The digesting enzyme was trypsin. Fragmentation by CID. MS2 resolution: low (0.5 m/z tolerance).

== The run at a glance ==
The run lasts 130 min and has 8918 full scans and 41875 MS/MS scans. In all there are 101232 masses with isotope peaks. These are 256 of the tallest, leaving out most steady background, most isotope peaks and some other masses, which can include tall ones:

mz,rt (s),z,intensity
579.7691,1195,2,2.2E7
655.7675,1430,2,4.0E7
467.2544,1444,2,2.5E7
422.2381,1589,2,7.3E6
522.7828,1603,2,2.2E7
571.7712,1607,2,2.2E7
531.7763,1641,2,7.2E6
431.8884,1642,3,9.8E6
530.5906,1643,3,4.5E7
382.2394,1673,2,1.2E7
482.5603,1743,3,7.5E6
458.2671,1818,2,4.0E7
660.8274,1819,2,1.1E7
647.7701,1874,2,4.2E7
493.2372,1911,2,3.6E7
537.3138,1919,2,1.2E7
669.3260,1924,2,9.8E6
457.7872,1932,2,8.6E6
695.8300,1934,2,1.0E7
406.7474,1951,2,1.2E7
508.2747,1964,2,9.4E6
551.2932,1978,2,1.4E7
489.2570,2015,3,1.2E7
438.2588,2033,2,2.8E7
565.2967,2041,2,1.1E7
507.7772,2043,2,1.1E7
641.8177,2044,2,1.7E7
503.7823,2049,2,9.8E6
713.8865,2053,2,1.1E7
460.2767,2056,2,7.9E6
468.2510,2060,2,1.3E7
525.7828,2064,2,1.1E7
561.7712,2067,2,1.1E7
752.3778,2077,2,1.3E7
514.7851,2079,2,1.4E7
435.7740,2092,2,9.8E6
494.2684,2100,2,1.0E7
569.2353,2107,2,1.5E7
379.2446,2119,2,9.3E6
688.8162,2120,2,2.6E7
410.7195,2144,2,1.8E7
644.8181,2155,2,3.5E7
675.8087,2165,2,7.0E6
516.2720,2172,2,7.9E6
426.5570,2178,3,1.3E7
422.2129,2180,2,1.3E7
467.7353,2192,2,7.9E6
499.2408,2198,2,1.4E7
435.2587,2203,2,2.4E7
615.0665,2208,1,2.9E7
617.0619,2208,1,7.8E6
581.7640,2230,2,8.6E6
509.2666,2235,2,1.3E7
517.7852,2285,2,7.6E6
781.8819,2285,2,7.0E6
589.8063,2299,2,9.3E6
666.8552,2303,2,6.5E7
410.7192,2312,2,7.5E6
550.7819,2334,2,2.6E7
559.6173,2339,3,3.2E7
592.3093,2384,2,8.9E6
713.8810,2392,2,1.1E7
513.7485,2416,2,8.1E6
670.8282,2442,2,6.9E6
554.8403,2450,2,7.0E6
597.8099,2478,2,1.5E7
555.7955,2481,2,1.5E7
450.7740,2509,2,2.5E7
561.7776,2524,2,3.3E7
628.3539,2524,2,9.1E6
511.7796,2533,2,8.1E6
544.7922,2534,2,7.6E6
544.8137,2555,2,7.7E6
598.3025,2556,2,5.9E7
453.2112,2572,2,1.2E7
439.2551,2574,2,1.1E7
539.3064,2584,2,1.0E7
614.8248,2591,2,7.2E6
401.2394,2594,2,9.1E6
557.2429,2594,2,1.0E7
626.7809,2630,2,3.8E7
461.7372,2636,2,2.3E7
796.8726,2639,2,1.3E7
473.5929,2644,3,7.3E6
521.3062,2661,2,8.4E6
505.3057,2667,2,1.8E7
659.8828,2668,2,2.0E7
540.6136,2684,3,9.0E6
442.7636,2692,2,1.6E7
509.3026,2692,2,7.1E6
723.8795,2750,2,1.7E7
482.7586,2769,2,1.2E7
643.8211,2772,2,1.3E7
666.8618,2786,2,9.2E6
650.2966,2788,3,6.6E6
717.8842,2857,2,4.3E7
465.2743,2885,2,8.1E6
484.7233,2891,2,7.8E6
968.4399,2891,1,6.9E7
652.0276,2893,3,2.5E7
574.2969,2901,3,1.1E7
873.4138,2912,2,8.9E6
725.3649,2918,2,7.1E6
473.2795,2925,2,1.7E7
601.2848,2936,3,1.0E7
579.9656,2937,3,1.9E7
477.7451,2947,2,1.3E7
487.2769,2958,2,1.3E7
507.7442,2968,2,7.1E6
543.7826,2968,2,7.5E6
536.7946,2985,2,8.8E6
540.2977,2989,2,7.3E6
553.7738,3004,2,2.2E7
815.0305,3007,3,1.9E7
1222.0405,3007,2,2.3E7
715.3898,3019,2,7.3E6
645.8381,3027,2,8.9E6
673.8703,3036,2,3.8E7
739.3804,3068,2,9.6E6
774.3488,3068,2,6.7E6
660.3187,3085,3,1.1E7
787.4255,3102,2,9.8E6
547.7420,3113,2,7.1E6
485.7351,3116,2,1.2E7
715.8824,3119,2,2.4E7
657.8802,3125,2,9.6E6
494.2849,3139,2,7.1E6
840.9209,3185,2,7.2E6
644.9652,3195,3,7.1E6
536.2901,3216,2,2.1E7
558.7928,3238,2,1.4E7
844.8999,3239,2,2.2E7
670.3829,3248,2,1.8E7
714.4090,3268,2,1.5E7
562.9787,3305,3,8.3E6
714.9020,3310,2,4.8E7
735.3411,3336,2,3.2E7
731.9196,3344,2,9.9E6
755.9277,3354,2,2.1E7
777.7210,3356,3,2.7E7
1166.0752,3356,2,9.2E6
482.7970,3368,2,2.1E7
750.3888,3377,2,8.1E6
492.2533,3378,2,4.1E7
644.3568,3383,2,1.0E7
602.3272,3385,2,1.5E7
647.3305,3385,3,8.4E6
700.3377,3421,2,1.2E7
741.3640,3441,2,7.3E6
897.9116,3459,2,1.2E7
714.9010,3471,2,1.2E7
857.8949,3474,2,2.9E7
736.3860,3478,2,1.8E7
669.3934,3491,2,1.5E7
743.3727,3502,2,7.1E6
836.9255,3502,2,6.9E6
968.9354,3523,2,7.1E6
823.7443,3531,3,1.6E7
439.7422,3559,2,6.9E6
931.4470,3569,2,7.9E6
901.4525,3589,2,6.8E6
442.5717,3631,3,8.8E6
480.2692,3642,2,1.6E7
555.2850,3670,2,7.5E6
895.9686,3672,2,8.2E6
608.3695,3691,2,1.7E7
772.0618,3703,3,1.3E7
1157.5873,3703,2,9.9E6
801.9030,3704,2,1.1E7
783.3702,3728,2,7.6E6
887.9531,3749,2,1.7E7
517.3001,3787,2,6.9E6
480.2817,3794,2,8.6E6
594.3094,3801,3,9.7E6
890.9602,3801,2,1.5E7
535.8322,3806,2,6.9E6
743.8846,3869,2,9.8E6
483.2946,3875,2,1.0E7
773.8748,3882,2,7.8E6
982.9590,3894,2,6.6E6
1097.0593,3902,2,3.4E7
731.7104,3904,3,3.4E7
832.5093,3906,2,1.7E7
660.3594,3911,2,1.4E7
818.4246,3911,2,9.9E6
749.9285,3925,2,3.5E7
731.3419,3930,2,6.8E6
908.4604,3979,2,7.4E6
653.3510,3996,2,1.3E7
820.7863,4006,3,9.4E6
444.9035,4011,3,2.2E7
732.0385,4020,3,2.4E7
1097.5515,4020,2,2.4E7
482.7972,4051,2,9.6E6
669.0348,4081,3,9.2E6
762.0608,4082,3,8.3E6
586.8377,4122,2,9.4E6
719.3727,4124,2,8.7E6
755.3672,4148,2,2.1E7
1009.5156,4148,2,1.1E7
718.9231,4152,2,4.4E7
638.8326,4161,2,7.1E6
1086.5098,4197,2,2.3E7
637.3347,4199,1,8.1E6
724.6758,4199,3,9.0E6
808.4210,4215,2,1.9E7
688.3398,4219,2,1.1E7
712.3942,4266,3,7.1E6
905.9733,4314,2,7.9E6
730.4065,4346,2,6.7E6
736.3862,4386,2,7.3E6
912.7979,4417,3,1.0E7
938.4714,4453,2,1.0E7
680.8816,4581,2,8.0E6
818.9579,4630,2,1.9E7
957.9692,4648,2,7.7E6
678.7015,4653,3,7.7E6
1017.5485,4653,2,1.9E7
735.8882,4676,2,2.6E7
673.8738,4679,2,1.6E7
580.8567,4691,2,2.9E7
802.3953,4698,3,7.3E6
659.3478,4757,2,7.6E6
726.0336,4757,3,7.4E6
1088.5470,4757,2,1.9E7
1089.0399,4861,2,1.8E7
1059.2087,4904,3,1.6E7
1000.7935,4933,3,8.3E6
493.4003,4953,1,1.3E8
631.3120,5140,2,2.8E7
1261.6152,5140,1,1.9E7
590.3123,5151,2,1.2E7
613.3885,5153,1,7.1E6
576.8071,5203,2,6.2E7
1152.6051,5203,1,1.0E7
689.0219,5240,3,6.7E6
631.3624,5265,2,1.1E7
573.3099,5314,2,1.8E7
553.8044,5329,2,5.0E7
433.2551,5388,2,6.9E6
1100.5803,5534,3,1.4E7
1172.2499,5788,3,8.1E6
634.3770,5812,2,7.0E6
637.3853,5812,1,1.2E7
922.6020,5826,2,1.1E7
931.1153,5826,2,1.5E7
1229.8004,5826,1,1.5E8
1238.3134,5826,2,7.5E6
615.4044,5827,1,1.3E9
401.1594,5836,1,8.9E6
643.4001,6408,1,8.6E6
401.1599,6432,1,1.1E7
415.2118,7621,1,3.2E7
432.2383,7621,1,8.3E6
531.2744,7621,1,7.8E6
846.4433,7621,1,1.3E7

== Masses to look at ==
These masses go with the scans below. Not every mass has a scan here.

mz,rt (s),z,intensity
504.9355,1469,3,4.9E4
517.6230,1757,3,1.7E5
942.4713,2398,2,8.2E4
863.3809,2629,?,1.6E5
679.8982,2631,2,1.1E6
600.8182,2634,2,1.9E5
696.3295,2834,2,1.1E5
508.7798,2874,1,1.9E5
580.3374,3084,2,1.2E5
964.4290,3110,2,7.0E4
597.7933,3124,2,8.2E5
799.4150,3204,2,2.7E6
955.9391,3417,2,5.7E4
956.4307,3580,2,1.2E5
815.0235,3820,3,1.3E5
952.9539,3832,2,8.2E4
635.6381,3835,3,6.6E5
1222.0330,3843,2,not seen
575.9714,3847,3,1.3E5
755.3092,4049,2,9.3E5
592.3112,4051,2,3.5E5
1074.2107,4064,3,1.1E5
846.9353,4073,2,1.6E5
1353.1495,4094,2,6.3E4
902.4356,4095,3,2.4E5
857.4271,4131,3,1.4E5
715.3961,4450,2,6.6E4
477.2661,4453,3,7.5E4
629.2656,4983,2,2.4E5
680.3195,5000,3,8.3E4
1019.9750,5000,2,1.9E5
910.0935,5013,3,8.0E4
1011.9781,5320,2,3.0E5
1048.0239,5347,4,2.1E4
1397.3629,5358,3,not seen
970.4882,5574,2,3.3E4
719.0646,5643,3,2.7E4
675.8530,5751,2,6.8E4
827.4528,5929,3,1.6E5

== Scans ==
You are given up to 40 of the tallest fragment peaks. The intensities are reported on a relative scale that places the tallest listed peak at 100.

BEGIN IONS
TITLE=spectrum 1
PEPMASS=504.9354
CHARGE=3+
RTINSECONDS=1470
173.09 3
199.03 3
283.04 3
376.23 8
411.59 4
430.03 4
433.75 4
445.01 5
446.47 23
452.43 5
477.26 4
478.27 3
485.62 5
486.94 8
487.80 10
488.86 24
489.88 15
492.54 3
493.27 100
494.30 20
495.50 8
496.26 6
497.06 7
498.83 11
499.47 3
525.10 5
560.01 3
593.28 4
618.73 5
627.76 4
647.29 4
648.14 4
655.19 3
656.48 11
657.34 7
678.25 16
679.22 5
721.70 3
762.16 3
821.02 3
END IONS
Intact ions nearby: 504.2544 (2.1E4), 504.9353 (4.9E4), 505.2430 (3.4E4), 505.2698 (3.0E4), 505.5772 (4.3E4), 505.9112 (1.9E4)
Best hit: TVKPVPEDSDIQGK - 99%
Explained peaks:
- 173.09: a2
- 376.23: b7++
- 433.75: b8++
- 446.47: y8++
- 477.26: b9++
- 498.83: precursor-H2O+++
- 647.29: y6

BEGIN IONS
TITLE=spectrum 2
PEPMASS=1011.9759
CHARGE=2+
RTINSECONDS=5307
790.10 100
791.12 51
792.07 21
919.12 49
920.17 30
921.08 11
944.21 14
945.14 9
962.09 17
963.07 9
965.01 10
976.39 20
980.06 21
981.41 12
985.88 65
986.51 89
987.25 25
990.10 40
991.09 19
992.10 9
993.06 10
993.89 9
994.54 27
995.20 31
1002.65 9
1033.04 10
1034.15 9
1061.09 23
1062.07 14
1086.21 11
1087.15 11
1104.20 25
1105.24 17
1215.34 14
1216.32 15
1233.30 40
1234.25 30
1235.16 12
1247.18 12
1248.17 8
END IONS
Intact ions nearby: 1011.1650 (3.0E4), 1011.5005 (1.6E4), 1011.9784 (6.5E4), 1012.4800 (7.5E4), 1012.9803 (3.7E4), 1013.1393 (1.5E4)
Best hit: DVVTFLTWAAEPEMEER - 90%
Explained peaks:
- 790.10: y6
- 791.12: y6 isotope
- 919.12: y7
- 920.17: y7 isotope
- 944.21: b8-H2O
- 945.14: b8-H2O isotope
- 990.10: y8
- 991.09: y8 isotope
- 1002.65: precursor-H2O++
- 1061.09: y9
- 1062.07: y9 isotope
- 1086.21: b10-H2O
- 1104.20: b10
- 1105.24: b10 isotope
- 1215.34: b11-H2O
- 1233.30: b11
- 1234.25: b11 isotope
- 1247.18: y10
- 1248.17: y10 isotope

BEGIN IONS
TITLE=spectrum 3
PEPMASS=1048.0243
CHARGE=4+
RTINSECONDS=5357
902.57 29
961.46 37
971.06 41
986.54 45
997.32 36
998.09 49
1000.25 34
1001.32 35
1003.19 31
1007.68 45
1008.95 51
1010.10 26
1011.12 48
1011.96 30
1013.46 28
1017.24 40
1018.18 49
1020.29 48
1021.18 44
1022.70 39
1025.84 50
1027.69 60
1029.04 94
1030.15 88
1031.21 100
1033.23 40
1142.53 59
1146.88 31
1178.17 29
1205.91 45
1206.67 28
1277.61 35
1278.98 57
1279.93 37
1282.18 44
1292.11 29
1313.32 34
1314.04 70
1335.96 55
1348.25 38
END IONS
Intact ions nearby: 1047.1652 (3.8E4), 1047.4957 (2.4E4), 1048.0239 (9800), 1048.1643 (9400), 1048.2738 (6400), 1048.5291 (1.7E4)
Best hit: none found

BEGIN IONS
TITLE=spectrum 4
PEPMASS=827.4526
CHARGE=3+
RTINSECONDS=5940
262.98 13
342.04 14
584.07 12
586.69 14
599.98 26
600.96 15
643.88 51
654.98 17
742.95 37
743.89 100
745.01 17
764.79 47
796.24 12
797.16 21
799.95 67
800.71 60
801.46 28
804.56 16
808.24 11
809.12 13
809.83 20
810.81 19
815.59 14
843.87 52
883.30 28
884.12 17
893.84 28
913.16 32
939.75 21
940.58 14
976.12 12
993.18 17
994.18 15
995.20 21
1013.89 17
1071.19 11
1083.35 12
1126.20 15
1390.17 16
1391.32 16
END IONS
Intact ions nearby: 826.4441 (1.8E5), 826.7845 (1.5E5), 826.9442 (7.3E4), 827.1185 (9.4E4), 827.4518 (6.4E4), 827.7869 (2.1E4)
Best hit: no peptide assigned

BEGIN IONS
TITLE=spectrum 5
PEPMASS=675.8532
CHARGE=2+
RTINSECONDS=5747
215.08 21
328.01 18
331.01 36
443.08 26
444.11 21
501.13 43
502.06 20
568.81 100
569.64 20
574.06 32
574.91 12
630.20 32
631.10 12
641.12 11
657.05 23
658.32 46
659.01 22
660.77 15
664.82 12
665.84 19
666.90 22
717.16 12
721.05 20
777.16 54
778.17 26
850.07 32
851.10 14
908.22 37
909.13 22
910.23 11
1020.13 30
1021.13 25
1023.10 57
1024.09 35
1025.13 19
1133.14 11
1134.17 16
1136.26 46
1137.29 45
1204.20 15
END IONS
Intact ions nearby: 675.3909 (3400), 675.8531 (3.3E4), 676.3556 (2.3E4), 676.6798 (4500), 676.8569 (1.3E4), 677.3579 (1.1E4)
Best hit: DVLDMFEGLLAK - 99%
Explained peaks:
- 215.08: b2
- 328.01: b3
- 331.01: y3
- 443.08: b4
- 501.13: y5
- 568.81: y10++
- 574.06: b5
- 574.91: b5 isotope
- 630.20: y6
- 631.10: y6 isotope
- 666.90: precursor-H2O++
- 721.05: b6
- 777.16: y7
- 778.17: y7 isotope
- 850.07: b7
- 851.10: b7 isotope
- 908.22: y8
- 909.13: y8 isotope
- 1020.13: b9
- 1023.10: y9
- 1024.09: y9 isotope
- 1133.14: b10
- 1136.26: y10
- 1204.20: b11

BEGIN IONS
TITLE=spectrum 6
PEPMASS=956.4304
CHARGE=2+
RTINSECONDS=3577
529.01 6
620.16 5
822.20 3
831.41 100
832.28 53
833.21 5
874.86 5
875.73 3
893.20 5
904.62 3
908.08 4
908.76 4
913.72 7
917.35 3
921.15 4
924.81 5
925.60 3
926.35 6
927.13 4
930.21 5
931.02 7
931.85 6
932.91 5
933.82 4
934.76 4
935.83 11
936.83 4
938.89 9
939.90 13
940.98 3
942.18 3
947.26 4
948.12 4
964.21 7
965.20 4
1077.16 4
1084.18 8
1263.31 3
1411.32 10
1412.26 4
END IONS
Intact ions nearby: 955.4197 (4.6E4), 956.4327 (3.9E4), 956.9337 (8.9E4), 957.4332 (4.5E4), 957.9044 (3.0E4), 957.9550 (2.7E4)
Best hit: YSPN[+0.9840]GEWIASADASGMVR - 75%
Explained peaks:
- 620.16: y6
- 831.41: y16++
- 874.86: y17++
- 893.20: y9
- 930.21: b8-H2O
- 964.21: y10
- 965.20: y10 isotope

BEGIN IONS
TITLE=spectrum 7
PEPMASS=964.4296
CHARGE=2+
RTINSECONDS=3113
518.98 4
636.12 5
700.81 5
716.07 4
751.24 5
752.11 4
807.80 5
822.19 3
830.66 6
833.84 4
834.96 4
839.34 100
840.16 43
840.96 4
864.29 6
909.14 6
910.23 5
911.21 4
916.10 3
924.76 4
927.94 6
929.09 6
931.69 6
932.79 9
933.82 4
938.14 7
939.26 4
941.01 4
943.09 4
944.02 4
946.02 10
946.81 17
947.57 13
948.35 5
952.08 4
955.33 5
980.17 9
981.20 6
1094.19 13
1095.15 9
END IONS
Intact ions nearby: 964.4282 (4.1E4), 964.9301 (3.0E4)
Best hit: YSPN[+0.9840]GEWIASADASGM[+15.9949]VR - 25%
Explained peaks:
- 636.12: y6
- 751.24: y7
- 822.19: y8
- 839.34: y16++
- 909.14: y9
- 980.17: y10
- 981.20: y10 isotope

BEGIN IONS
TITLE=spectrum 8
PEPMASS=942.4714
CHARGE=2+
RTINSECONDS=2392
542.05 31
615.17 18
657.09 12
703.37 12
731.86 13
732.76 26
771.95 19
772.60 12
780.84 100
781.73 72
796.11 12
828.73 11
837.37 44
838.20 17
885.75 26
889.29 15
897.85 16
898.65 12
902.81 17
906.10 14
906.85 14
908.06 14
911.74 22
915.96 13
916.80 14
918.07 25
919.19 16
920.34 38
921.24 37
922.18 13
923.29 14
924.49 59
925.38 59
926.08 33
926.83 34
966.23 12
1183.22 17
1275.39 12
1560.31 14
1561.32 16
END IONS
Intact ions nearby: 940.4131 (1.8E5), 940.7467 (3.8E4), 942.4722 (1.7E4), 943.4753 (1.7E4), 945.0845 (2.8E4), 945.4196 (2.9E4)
Best hit: IPLPSAGSQDESSPVNSAK - 90%
Explained peaks:
- 615.17: y6
- 780.84: y16++
- 837.37: y17++

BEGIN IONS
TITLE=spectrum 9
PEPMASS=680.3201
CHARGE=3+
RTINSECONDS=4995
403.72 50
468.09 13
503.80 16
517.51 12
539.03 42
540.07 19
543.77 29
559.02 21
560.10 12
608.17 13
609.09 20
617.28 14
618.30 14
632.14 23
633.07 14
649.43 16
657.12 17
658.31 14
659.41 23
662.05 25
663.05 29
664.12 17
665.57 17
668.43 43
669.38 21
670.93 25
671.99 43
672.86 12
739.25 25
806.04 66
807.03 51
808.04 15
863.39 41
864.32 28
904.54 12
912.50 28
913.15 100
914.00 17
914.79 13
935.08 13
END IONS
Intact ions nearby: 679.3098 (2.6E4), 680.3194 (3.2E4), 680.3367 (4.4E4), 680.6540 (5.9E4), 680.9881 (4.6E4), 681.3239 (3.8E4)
Best hit: DVVTFLTWAAEPEM[+15.9949]EER - 99%
Explained peaks:
- 403.72: y6++
- 503.80: y8++
- 517.51: b9++
- 539.03: y9++
- 617.28: b11++
- 632.14: y10++
- 739.25: y12++
- 806.04: y6
- 863.39: y14++
- 913.15: y15++

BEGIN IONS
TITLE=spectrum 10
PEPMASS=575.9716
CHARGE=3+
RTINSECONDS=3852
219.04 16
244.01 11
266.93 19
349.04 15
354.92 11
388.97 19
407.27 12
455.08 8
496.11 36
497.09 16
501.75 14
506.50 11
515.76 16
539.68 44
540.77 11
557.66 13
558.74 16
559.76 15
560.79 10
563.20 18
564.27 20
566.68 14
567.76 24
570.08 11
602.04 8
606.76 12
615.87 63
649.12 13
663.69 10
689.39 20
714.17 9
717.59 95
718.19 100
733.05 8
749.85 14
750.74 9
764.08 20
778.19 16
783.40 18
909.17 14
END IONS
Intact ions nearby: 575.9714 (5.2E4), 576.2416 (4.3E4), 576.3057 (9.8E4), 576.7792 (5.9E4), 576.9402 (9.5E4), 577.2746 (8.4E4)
Best hit: KVPEFLVGC[+57.0215]SLFSSR - 99%
Explained peaks:
- 407.27: b7++
- 496.11: y4
- 497.09: y4 isotope
- 515.76: b9++
- 563.20: y10++
- 570.08: precursor-H2O+++
- 615.87: b11++
- 689.39: b12++
- 733.05: b13++
- 749.85: y13++

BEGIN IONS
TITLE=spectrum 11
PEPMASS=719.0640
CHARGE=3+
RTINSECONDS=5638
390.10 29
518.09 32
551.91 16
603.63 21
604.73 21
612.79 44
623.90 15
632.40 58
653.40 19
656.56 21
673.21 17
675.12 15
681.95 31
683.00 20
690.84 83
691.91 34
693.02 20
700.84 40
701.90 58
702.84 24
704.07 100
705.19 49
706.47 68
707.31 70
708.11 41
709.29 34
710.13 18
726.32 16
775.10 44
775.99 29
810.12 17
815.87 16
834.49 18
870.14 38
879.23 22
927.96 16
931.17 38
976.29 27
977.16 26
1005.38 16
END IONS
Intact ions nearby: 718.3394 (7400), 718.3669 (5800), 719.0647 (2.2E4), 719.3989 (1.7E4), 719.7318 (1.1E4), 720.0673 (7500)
Best hit: LATLGAIAVEALTGVAWQDAGK - 90%
Explained peaks:
- 390.10: y4
- 518.09: y5
- 603.63: b13-H2O++
- 612.79: b13++
- 632.40: b14-H2O++
- 673.21: y13++
- 681.95: b15-H2O++
- 690.84: b15++
- 704.07: y6
- 705.19: y6 isotope
- 726.32: b16++
- 775.10: y7
- 775.99: y7 isotope
- 810.12: b9 or b17-H2O++
- 879.23: y18++
- 931.17: y9
- 976.29: b20++
- 1005.38: b21++

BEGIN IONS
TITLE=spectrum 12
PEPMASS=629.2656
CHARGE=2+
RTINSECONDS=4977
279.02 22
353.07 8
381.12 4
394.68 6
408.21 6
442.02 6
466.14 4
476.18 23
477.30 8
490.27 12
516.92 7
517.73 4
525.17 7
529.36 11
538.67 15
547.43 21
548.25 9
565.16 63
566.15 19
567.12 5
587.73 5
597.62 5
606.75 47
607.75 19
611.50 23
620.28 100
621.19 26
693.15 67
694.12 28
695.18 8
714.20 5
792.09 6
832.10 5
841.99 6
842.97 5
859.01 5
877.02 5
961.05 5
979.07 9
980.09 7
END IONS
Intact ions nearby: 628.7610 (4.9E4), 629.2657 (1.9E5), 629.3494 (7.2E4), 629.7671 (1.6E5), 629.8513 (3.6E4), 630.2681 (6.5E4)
Best hit: unassigned

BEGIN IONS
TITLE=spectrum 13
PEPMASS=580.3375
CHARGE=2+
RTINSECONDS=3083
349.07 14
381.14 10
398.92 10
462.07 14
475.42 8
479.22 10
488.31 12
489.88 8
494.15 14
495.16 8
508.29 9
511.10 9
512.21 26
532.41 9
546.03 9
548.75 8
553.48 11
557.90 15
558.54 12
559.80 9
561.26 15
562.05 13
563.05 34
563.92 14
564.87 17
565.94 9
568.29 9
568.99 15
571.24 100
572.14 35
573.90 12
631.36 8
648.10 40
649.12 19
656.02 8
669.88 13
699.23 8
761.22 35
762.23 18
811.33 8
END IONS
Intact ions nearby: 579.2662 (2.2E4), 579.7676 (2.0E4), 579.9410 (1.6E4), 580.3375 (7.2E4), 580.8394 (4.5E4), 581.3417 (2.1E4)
Best hit: LATLLN[+0.9840]AISSR - 90%
Explained peaks:
- 349.07: y3
- 381.14: b4-H2O or y7++
- 462.07: y4
- 488.31: y9++
- 494.15: b5-H2O
- 512.21: b5
- 571.24: precursor-H2O++
- 648.10: y6
- 649.12: y6 isotope
- 761.22: y7
- 762.23: y7 isotope
- 811.33: b8

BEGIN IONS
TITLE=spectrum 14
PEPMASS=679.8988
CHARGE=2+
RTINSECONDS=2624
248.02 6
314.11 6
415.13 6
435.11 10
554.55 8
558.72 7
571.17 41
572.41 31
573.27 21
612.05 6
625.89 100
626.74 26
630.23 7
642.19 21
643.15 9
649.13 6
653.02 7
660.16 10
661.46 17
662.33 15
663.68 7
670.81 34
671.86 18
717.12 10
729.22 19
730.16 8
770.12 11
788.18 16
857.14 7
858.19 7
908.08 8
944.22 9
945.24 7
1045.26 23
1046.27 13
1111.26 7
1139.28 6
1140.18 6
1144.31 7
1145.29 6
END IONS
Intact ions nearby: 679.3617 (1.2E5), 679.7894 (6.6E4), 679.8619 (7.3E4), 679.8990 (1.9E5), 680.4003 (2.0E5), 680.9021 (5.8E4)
Best hit: TLVTSQSAPLLTK - 99%
Explained peaks:
- 248.02: y2
- 314.11: b3
- 415.13: b4
- 571.17: y5
- 612.05: b6-H2O
- 630.23: b6
- 642.19: y6
- 643.15: y6 isotope
- 670.81: precursor-H2O++
- 717.12: b7
- 729.22: y7
- 730.16: y7 isotope
- 770.12: b8-H2O
- 788.18: b8
- 944.22: y9
- 945.24: y9 isotope
- 1045.26: y10
- 1046.27: y10 isotope
- 1144.31: y11

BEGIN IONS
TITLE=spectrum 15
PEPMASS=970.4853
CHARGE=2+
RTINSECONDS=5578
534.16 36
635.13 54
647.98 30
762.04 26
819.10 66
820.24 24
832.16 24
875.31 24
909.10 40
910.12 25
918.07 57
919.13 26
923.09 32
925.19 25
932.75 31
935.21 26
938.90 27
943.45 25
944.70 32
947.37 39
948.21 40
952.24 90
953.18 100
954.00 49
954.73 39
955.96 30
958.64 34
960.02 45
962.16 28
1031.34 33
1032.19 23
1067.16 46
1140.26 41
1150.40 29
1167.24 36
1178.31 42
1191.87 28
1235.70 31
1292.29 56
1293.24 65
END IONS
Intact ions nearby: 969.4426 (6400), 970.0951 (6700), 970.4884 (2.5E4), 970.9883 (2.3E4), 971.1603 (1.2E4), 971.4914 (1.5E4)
Best hit: DGFTNINFLVDDVLETK - 90%
Explained peaks:
- 647.98: b6
- 762.04: b7
- 819.10: y7
- 820.24: y7 isotope
- 875.31: y15-H2O++
- 909.10: b8
- 910.12: b8 isotope
- 918.07: y8
- 919.13: y8 isotope
- 962.16: precursor-NH3++
- 1031.34: y9
- 1032.19: y9 isotope
- 1178.31: y10
- 1292.29: y11

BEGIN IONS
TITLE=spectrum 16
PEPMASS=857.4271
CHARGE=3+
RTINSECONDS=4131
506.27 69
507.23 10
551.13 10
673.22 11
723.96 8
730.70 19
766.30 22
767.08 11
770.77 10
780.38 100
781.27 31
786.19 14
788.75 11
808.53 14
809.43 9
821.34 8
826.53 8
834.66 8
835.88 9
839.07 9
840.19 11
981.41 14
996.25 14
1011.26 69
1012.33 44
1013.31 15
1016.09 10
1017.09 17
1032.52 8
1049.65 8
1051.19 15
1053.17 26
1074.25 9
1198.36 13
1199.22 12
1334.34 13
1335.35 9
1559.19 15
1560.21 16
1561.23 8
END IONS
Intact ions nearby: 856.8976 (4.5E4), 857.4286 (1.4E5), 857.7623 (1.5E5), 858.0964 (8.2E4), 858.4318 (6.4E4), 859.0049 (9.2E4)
Best hit: DFYIAGESYGGHYVPQLSQAIVR - 90%
Explained peaks:
- 506.27: y9++
- 673.22: y6
- 730.70: b13++
- 780.38: b14++
- 786.19: y7
- 981.41: y18++
- 1011.26: y9
- 1012.33: y9 isotope
- 1016.09: y19++
- 1198.36: b22++
- 1559.19: b14
- 1560.21: b14 isotope

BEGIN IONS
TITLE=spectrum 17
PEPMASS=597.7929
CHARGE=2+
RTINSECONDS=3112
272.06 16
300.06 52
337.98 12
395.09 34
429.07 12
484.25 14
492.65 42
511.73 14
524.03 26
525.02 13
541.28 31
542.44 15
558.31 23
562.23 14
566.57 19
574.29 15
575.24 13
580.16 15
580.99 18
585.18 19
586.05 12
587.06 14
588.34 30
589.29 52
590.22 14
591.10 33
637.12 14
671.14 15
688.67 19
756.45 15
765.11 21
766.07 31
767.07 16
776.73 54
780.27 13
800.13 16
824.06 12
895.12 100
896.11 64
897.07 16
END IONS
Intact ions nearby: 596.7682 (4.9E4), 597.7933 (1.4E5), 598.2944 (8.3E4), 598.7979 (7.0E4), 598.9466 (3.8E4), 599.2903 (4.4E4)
Best hit: IWEELEGYR - 99%
Explained peaks:
- 272.06: a2
- 300.06: b2
- 337.98: y2
- 395.09: y3
- 429.07: b3
- 524.03: y4
- 541.28: y8++
- 637.12: y5
- 671.14: b5
- 766.07: y6
- 767.07: y6 isotope
- 800.13: b6
- 895.12: y7
- 896.11: y7 isotope

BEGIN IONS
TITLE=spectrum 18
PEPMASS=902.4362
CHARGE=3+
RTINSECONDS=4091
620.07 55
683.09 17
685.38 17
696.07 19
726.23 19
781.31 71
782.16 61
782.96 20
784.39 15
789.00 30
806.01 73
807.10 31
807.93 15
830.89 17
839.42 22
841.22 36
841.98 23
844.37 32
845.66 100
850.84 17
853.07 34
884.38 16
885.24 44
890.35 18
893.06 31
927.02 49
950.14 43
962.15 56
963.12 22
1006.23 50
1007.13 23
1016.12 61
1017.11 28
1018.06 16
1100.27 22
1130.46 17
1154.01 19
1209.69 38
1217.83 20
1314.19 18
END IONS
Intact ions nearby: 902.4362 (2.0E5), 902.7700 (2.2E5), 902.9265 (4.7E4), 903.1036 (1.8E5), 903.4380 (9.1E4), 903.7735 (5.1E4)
Best hit: GVNPDEAVAYGAAVQGSILSGEGGEETK - 90%
Explained peaks:
- 620.07: y6
- 683.09: b7
- 696.07: y14++
- 781.31: y16++
- 789.00: y8-NH3
- 806.01: y8
- 807.10: y8 isotope
- 841.22: b18-H2O++
- 845.66: y18++
- 853.07: b9
- 893.06: y9
- 927.02: y19++
- 950.14: b20++
- 962.15: y20++
- 1006.23: y10
- 1007.13: y10 isotope
- 1016.12: b10
- 1017.11: b10 isotope
- 1100.27: b24++
- 1217.83: y25++
- 1314.19: b14

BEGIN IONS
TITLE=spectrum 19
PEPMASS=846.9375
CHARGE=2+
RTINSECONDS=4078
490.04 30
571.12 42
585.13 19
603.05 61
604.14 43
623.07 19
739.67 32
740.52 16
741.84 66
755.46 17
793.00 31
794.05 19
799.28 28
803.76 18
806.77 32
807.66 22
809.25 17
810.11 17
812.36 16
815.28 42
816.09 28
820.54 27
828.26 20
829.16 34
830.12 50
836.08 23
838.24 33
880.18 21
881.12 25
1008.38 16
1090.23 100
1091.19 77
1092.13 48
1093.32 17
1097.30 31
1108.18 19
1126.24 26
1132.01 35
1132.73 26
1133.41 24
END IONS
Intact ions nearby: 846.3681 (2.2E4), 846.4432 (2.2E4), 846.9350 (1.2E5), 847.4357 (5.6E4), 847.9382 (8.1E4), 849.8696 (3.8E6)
Best hit: DVQFLPISGLAGSNM[+15.9949]K - 90%
Explained peaks:
- 490.04: b4
- 585.13: b5-H2O
- 603.05: b5
- 623.07: y6
- 739.67: y14++
- 793.00: y8
- 794.05: y8 isotope
- 880.18: y9
- 1090.23: y11
- 1091.19: y11 isotope

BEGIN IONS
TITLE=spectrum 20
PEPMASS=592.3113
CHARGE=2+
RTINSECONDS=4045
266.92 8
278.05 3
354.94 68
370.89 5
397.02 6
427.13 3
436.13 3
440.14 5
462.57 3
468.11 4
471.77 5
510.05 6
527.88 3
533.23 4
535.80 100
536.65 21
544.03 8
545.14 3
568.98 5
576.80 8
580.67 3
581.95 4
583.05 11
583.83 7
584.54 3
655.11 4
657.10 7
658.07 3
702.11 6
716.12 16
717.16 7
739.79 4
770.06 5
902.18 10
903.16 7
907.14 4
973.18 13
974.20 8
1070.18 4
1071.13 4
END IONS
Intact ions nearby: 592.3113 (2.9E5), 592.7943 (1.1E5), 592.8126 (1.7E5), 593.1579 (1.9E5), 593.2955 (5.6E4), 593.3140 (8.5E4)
Best hit: IPAWFTFSSK - 99%
Explained peaks:
- 440.14: a4
- 535.80: y9++
- 568.98: y5
- 583.05: precursor-H2O++
- 716.12: y6 or b6
- 902.18: y7
- 903.16: y7 isotope
- 973.18: y8
- 974.20: y8 isotope

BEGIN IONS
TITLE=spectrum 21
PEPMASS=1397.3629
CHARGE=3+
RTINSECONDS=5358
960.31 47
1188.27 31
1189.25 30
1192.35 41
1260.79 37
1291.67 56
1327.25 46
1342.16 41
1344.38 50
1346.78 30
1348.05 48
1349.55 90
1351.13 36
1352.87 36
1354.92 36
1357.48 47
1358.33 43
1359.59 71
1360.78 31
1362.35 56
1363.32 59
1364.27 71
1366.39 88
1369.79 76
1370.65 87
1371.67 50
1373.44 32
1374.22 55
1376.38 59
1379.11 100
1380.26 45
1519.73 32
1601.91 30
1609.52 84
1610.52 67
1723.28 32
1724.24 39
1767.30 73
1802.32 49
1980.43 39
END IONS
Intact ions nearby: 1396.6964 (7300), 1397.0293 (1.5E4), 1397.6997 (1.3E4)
Best hit: VEINEASNNPQALLLEAVHSAGYYGALGNSLM[+15.9949]AQEATLGR at M+2 - 90%
Explained peaks:
- 1291.67: y25++
- 1609.52: y31++
- 1723.28: y33++
- 1767.30: y34++
- 1802.32: y35++
- 1980.43: y38++

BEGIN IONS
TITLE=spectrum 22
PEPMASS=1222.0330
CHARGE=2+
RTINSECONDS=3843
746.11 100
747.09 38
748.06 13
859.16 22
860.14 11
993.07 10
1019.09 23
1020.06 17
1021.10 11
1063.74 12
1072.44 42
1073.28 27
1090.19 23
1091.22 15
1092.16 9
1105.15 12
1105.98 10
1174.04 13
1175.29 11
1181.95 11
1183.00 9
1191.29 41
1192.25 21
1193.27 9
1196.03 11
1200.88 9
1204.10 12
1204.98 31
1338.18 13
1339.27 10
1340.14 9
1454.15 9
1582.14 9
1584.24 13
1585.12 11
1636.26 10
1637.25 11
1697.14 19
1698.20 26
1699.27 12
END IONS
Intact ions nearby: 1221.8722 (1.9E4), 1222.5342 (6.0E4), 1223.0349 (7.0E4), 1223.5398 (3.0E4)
Best hit: LGEPAETYEDFTAC[+57.0215]LPANEC[+57.0215]R - 90%
Explained peaks:
- 746.11: y6
- 747.09: y6 isotope
- 859.16: y7
- 860.14: y7 isotope
- 1019.09: y8
- 1020.06: y8 isotope
- 1072.44: y18++
- 1090.19: y9
- 1091.22: y9 isotope
- 1105.15: b10
- 1105.98: b10 isotope
- 1191.29: y10
- 1192.25: y10 isotope
- 1338.18: y11
- 1339.27: y11 isotope
- 1584.24: b14
- 1585.12: b14 isotope

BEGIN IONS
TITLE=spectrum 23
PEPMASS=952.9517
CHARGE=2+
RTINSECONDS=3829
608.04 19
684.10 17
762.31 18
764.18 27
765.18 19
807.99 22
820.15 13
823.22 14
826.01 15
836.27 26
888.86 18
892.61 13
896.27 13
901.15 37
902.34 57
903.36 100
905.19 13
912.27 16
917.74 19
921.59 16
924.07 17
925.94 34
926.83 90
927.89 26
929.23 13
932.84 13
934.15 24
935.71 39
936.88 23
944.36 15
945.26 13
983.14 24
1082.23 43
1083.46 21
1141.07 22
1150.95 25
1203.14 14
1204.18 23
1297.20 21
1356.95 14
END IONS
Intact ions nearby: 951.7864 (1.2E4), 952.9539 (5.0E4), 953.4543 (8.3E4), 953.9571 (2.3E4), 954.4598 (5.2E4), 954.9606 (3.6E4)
Best hit: FSFC[+57.0215]YDALHGVAGVYAK - 90%
Explained peaks:
- 608.04: y6
- 762.31: y14++
- 764.18: y8
- 820.15: b6
- 901.15: y9
- 1141.07: b9
- 1297.20: b11

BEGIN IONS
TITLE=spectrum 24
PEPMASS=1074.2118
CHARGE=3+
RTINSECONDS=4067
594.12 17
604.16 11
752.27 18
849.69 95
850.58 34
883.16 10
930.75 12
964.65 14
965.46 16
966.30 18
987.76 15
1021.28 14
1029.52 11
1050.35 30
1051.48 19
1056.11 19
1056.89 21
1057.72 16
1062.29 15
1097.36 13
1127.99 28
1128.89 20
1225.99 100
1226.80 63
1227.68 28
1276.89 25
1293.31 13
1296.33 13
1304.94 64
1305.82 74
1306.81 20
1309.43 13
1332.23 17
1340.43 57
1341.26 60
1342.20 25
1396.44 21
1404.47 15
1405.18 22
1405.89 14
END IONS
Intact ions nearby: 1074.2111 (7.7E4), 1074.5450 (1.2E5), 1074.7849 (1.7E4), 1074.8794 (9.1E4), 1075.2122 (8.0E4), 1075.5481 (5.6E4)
Best hit: ELGLQAGTPVGASLIDAHAGGVGVMESVPASDSK - 90%
Explained peaks:
- 604.16: y6
- 752.27: b8-H2O or y24+++
- 849.69: y18++
- 966.30: b10
- 1050.35: y10
- 1051.48: y10 isotope
- 1127.99: y24++
- 1225.99: y26++
- 1276.89: y27++
- 1304.94: y28++
- 1309.43: b28++
- 1340.43: y29++
- 1405.18: y30++

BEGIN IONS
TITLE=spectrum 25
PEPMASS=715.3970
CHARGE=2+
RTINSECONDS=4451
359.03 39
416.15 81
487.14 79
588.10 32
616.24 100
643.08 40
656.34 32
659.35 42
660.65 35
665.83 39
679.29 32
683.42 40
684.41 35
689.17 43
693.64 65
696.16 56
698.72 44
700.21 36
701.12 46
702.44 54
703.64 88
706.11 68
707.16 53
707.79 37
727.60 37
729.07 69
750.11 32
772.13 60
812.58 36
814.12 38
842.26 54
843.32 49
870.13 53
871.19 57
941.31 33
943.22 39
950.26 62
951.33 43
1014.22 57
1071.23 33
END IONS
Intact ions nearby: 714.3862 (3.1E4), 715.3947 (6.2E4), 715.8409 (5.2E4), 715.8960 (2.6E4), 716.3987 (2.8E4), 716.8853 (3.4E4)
Best hit: TNMAAVLLEAGLAR - 99%
Explained peaks:
- 359.03: y3
- 416.15: y4
- 487.14: y5
- 588.10: b6
- 616.24: y6
- 701.12: b7
- 706.11: precursor-H2O++
- 729.07: y7
- 814.12: b8
- 842.26: y8
- 941.31: y9
- 943.22: b9
- 1014.22: b10
- 1071.23: b11

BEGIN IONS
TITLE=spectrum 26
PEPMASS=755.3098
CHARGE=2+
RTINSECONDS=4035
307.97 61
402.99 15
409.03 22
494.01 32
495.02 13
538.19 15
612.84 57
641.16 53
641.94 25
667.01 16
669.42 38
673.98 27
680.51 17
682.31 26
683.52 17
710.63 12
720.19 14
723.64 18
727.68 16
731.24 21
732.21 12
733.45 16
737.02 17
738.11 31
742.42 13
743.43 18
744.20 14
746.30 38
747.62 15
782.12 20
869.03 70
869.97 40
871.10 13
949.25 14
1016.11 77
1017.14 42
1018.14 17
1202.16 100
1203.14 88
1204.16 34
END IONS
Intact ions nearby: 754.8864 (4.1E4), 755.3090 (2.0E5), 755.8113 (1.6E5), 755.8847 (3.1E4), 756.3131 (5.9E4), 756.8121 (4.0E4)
Best hit: FC[+57.0215]WFSDEEFSR - 99%
Explained peaks:
- 307.97: b2
- 409.03: y3
- 494.01: b3
- 495.02: b3 isotope
- 538.19: y4
- 641.16: b4
- 667.01: y5
- 746.30: precursor-H2O++
- 782.12: y6
- 869.03: y7
- 869.97: y7 isotope
- 1016.11: y8
- 1017.14: y8 isotope
- 1202.16: y9
- 1203.14: y9 isotope

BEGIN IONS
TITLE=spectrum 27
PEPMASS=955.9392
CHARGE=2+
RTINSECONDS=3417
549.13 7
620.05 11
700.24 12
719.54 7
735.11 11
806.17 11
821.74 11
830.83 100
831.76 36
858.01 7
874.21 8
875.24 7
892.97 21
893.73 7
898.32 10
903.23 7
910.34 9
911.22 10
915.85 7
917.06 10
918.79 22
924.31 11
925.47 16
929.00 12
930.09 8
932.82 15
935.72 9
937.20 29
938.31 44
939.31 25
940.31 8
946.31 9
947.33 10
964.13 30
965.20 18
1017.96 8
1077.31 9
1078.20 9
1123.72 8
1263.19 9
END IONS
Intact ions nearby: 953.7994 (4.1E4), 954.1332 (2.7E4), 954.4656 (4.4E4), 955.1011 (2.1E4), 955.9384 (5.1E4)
Best hit: YSPNGEWIASADASGMVR - 99%
Explained peaks:
- 549.13: y5
- 620.05: y6
- 735.11: y7
- 806.17: y8
- 830.83: y16++
- 874.21: y17++
- 892.97: y9
- 929.00: b8-H2O
- 964.13: y10
- 965.20: y10 isotope
- 1077.31: y11

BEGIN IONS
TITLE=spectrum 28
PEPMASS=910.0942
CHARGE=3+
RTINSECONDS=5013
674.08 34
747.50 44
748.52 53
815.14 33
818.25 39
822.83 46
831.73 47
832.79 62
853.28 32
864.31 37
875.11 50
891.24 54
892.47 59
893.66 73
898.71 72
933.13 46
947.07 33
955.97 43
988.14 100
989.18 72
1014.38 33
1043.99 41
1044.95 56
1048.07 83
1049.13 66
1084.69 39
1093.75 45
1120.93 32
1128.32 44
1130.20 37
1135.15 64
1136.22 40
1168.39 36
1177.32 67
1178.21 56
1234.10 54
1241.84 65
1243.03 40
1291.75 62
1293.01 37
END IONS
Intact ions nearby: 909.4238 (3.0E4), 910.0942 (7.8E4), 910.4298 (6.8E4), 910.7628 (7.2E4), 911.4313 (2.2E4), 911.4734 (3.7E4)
Best hit: GDLDAAVDMLNHLESVDDGSDALEVK - 90%
Explained peaks:
- 674.08: y6
- 747.50: b14++
- 818.25: y8
- 864.31: y16++
- 933.13: y9
- 955.97: b18++
- 1043.99: y19++
- 1048.07: y10
- 1049.13: y10 isotope
- 1093.75: y20++
- 1120.93: b22++
- 1177.32: b23++
- 1234.10: y12
- 1241.84: b24++
- 1291.75: b25++

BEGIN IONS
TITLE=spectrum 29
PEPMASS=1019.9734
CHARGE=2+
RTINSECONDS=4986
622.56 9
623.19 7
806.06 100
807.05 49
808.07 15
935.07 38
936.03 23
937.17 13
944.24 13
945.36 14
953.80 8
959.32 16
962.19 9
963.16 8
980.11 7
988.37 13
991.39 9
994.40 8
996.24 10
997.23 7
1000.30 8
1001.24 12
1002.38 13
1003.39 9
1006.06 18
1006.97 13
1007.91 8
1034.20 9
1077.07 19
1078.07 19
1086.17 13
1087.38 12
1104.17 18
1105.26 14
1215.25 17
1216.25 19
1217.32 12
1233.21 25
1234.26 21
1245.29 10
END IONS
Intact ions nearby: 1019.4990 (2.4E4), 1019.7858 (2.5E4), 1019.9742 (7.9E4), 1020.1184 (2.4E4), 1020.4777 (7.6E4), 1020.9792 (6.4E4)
Relative to scan 2, the neutral mass is about 15.99 Da heavier. Shared peaks include that scan's b10 and b11. Shifted by that mass: that scan's y6 to 806.06, y7 to 935.07, y8 to 1006.06, y9 to 1077.07.
Best hit: DVVTFLTWAAEPEM[+15.9949]EER - 90%
Explained peaks:
- 623.19: y10-H2O++
- 806.06: y6
- 807.05: y6 isotope
- 935.07: y7
- 936.03: y7 isotope
- 944.24: b8-H2O
- 962.19: b8
- 1006.06: y8
- 1006.97: y8 isotope
- 1077.07: y9
- 1086.17: b10-H2O
- 1104.17: b10
- 1105.26: b10 isotope
- 1215.25: b11-H2O
- 1233.21: b11
- 1234.26: b11 isotope
- 1245.29: y10-H2O

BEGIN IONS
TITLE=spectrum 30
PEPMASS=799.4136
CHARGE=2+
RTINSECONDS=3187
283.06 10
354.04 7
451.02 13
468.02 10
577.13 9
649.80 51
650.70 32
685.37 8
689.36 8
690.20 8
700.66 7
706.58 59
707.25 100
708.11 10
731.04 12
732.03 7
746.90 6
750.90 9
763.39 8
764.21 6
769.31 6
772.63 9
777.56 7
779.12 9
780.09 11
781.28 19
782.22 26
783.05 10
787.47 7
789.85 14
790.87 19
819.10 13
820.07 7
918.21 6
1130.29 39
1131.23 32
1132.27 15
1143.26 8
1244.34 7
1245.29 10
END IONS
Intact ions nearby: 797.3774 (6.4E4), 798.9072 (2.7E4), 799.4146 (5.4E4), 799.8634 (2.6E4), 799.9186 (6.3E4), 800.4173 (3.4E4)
Best hit: ANPANPTIELGPEFK - 99%
Explained peaks:
- 283.06: b3
- 354.04: b4
- 451.02: b5-NH3
- 468.02: b5
- 577.13: y5
- 690.20: y6
- 707.25: y13++
- 779.12: b8
- 819.10: y7
- 820.07: y7 isotope
- 1130.29: y10
- 1131.23: y10 isotope
- 1244.34: y11

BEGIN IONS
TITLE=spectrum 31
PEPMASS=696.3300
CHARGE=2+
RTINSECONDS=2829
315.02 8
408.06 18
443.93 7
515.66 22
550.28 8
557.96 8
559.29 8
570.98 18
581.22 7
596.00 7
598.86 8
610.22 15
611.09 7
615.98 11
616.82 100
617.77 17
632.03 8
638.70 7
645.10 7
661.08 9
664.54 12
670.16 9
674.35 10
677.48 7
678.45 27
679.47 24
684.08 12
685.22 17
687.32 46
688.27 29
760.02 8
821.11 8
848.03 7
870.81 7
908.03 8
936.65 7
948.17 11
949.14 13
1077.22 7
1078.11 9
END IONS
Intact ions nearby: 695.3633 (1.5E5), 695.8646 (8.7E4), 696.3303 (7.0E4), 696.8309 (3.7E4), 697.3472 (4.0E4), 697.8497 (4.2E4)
Best hit: NSLETYIYNM[+15.9949]K - 99%
Explained peaks:
- 315.02: b3
- 408.06: y3
- 443.93: b4
- 570.98: y4
- 684.08: y5
- 687.32: precursor-H2O++
- 821.11: b7
- 948.17: y7
- 1077.22: y8

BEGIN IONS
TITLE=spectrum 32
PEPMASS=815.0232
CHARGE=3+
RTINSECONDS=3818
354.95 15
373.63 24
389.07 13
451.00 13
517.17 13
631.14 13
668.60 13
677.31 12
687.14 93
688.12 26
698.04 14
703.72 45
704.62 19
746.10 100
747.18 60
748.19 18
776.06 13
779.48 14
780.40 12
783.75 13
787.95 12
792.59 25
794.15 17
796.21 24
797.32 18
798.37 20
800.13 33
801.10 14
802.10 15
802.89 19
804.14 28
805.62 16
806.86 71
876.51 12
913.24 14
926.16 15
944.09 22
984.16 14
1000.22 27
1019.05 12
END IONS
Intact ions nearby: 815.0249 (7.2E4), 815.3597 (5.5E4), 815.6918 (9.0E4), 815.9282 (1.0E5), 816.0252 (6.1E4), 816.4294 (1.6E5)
Best hit: LGEPAETYEDFTAC[+57.0215]LPANEC[+57.0215]R - 60%
Explained peaks:
- 373.63: y6++
- 677.31: b12++
- 703.72: b13-H2O++
- 746.10: y6
- 747.18: y6 isotope

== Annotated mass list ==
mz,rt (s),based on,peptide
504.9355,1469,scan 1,TVKPVPEDSDIQGK
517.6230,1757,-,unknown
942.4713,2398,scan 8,IPLPSAGSQDESSPVNSAK
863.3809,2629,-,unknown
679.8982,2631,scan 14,TLVTSQSAPLLTK
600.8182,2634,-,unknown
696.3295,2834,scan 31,NSLETYIYNM[+15.9949]K
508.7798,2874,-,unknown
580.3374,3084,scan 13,LATLLN[+0.9840]AISSR
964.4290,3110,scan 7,YSPN[+0.9840]GEWIASADASGM[+15.9949]VR (only a guess)
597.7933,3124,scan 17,IWEELEGYR
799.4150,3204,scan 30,ANPANPTIELGPEFK
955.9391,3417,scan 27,YSPNGEWIASADASGMVR
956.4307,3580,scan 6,YSPN[+0.9840]GEWIASADASGMVR (uncertain)
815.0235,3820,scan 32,LGEPAETYEDFTAC[+57.0215]LPANEC[+57.0215]R (uncertain)
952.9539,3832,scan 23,FSFC[+57.0215]YDALHGVAGVYAK
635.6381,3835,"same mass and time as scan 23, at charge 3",FSFC[+57.0215]YDALHGVAGVYAK
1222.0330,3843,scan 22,LGEPAETYEDFTAC[+57.0215]LPANEC[+57.0215]R
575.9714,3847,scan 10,KVPEFLVGC[+57.0215]SLFSSR
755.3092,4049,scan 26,FC[+57.0215]WFSDEEFSR
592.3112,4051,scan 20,IPAWFTFSSK
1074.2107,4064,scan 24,ELGLQAGTPVGASLIDAHAGGVGVMESVPASDSK
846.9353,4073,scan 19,DVQFLPISGLAGSNM[+15.9949]K
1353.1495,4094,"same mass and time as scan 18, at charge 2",GVNPDEAVAYGAAVQGSILSGEGGEETK
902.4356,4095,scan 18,GVNPDEAVAYGAAVQGSILSGEGGEETK
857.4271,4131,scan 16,DFYIAGESYGGHYVPQLSQAIVR
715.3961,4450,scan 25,TNMAAVLLEAGLAR
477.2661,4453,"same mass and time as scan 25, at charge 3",TNMAAVLLEAGLAR
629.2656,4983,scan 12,unknown
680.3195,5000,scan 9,DVVTFLTWAAEPEM[+15.9949]EER
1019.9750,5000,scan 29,DVVTFLTWAAEPEM[+15.9949]EER
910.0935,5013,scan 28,GDLDAAVDMLNHLESVDDGSDALEVK
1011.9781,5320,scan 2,DVVTFLTWAAEPEMEER
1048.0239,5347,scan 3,unknown
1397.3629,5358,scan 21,VEINEASNNPQALLLEAVHSAGYYGALGNSLM[+15.9949]AQEATLGR at M+2
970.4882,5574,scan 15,DGFTNINFLVDDVLETK
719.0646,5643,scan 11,LATLGAIAVEALTGVAWQDAGK
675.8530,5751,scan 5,DVLDMFEGLLAK
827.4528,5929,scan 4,unknown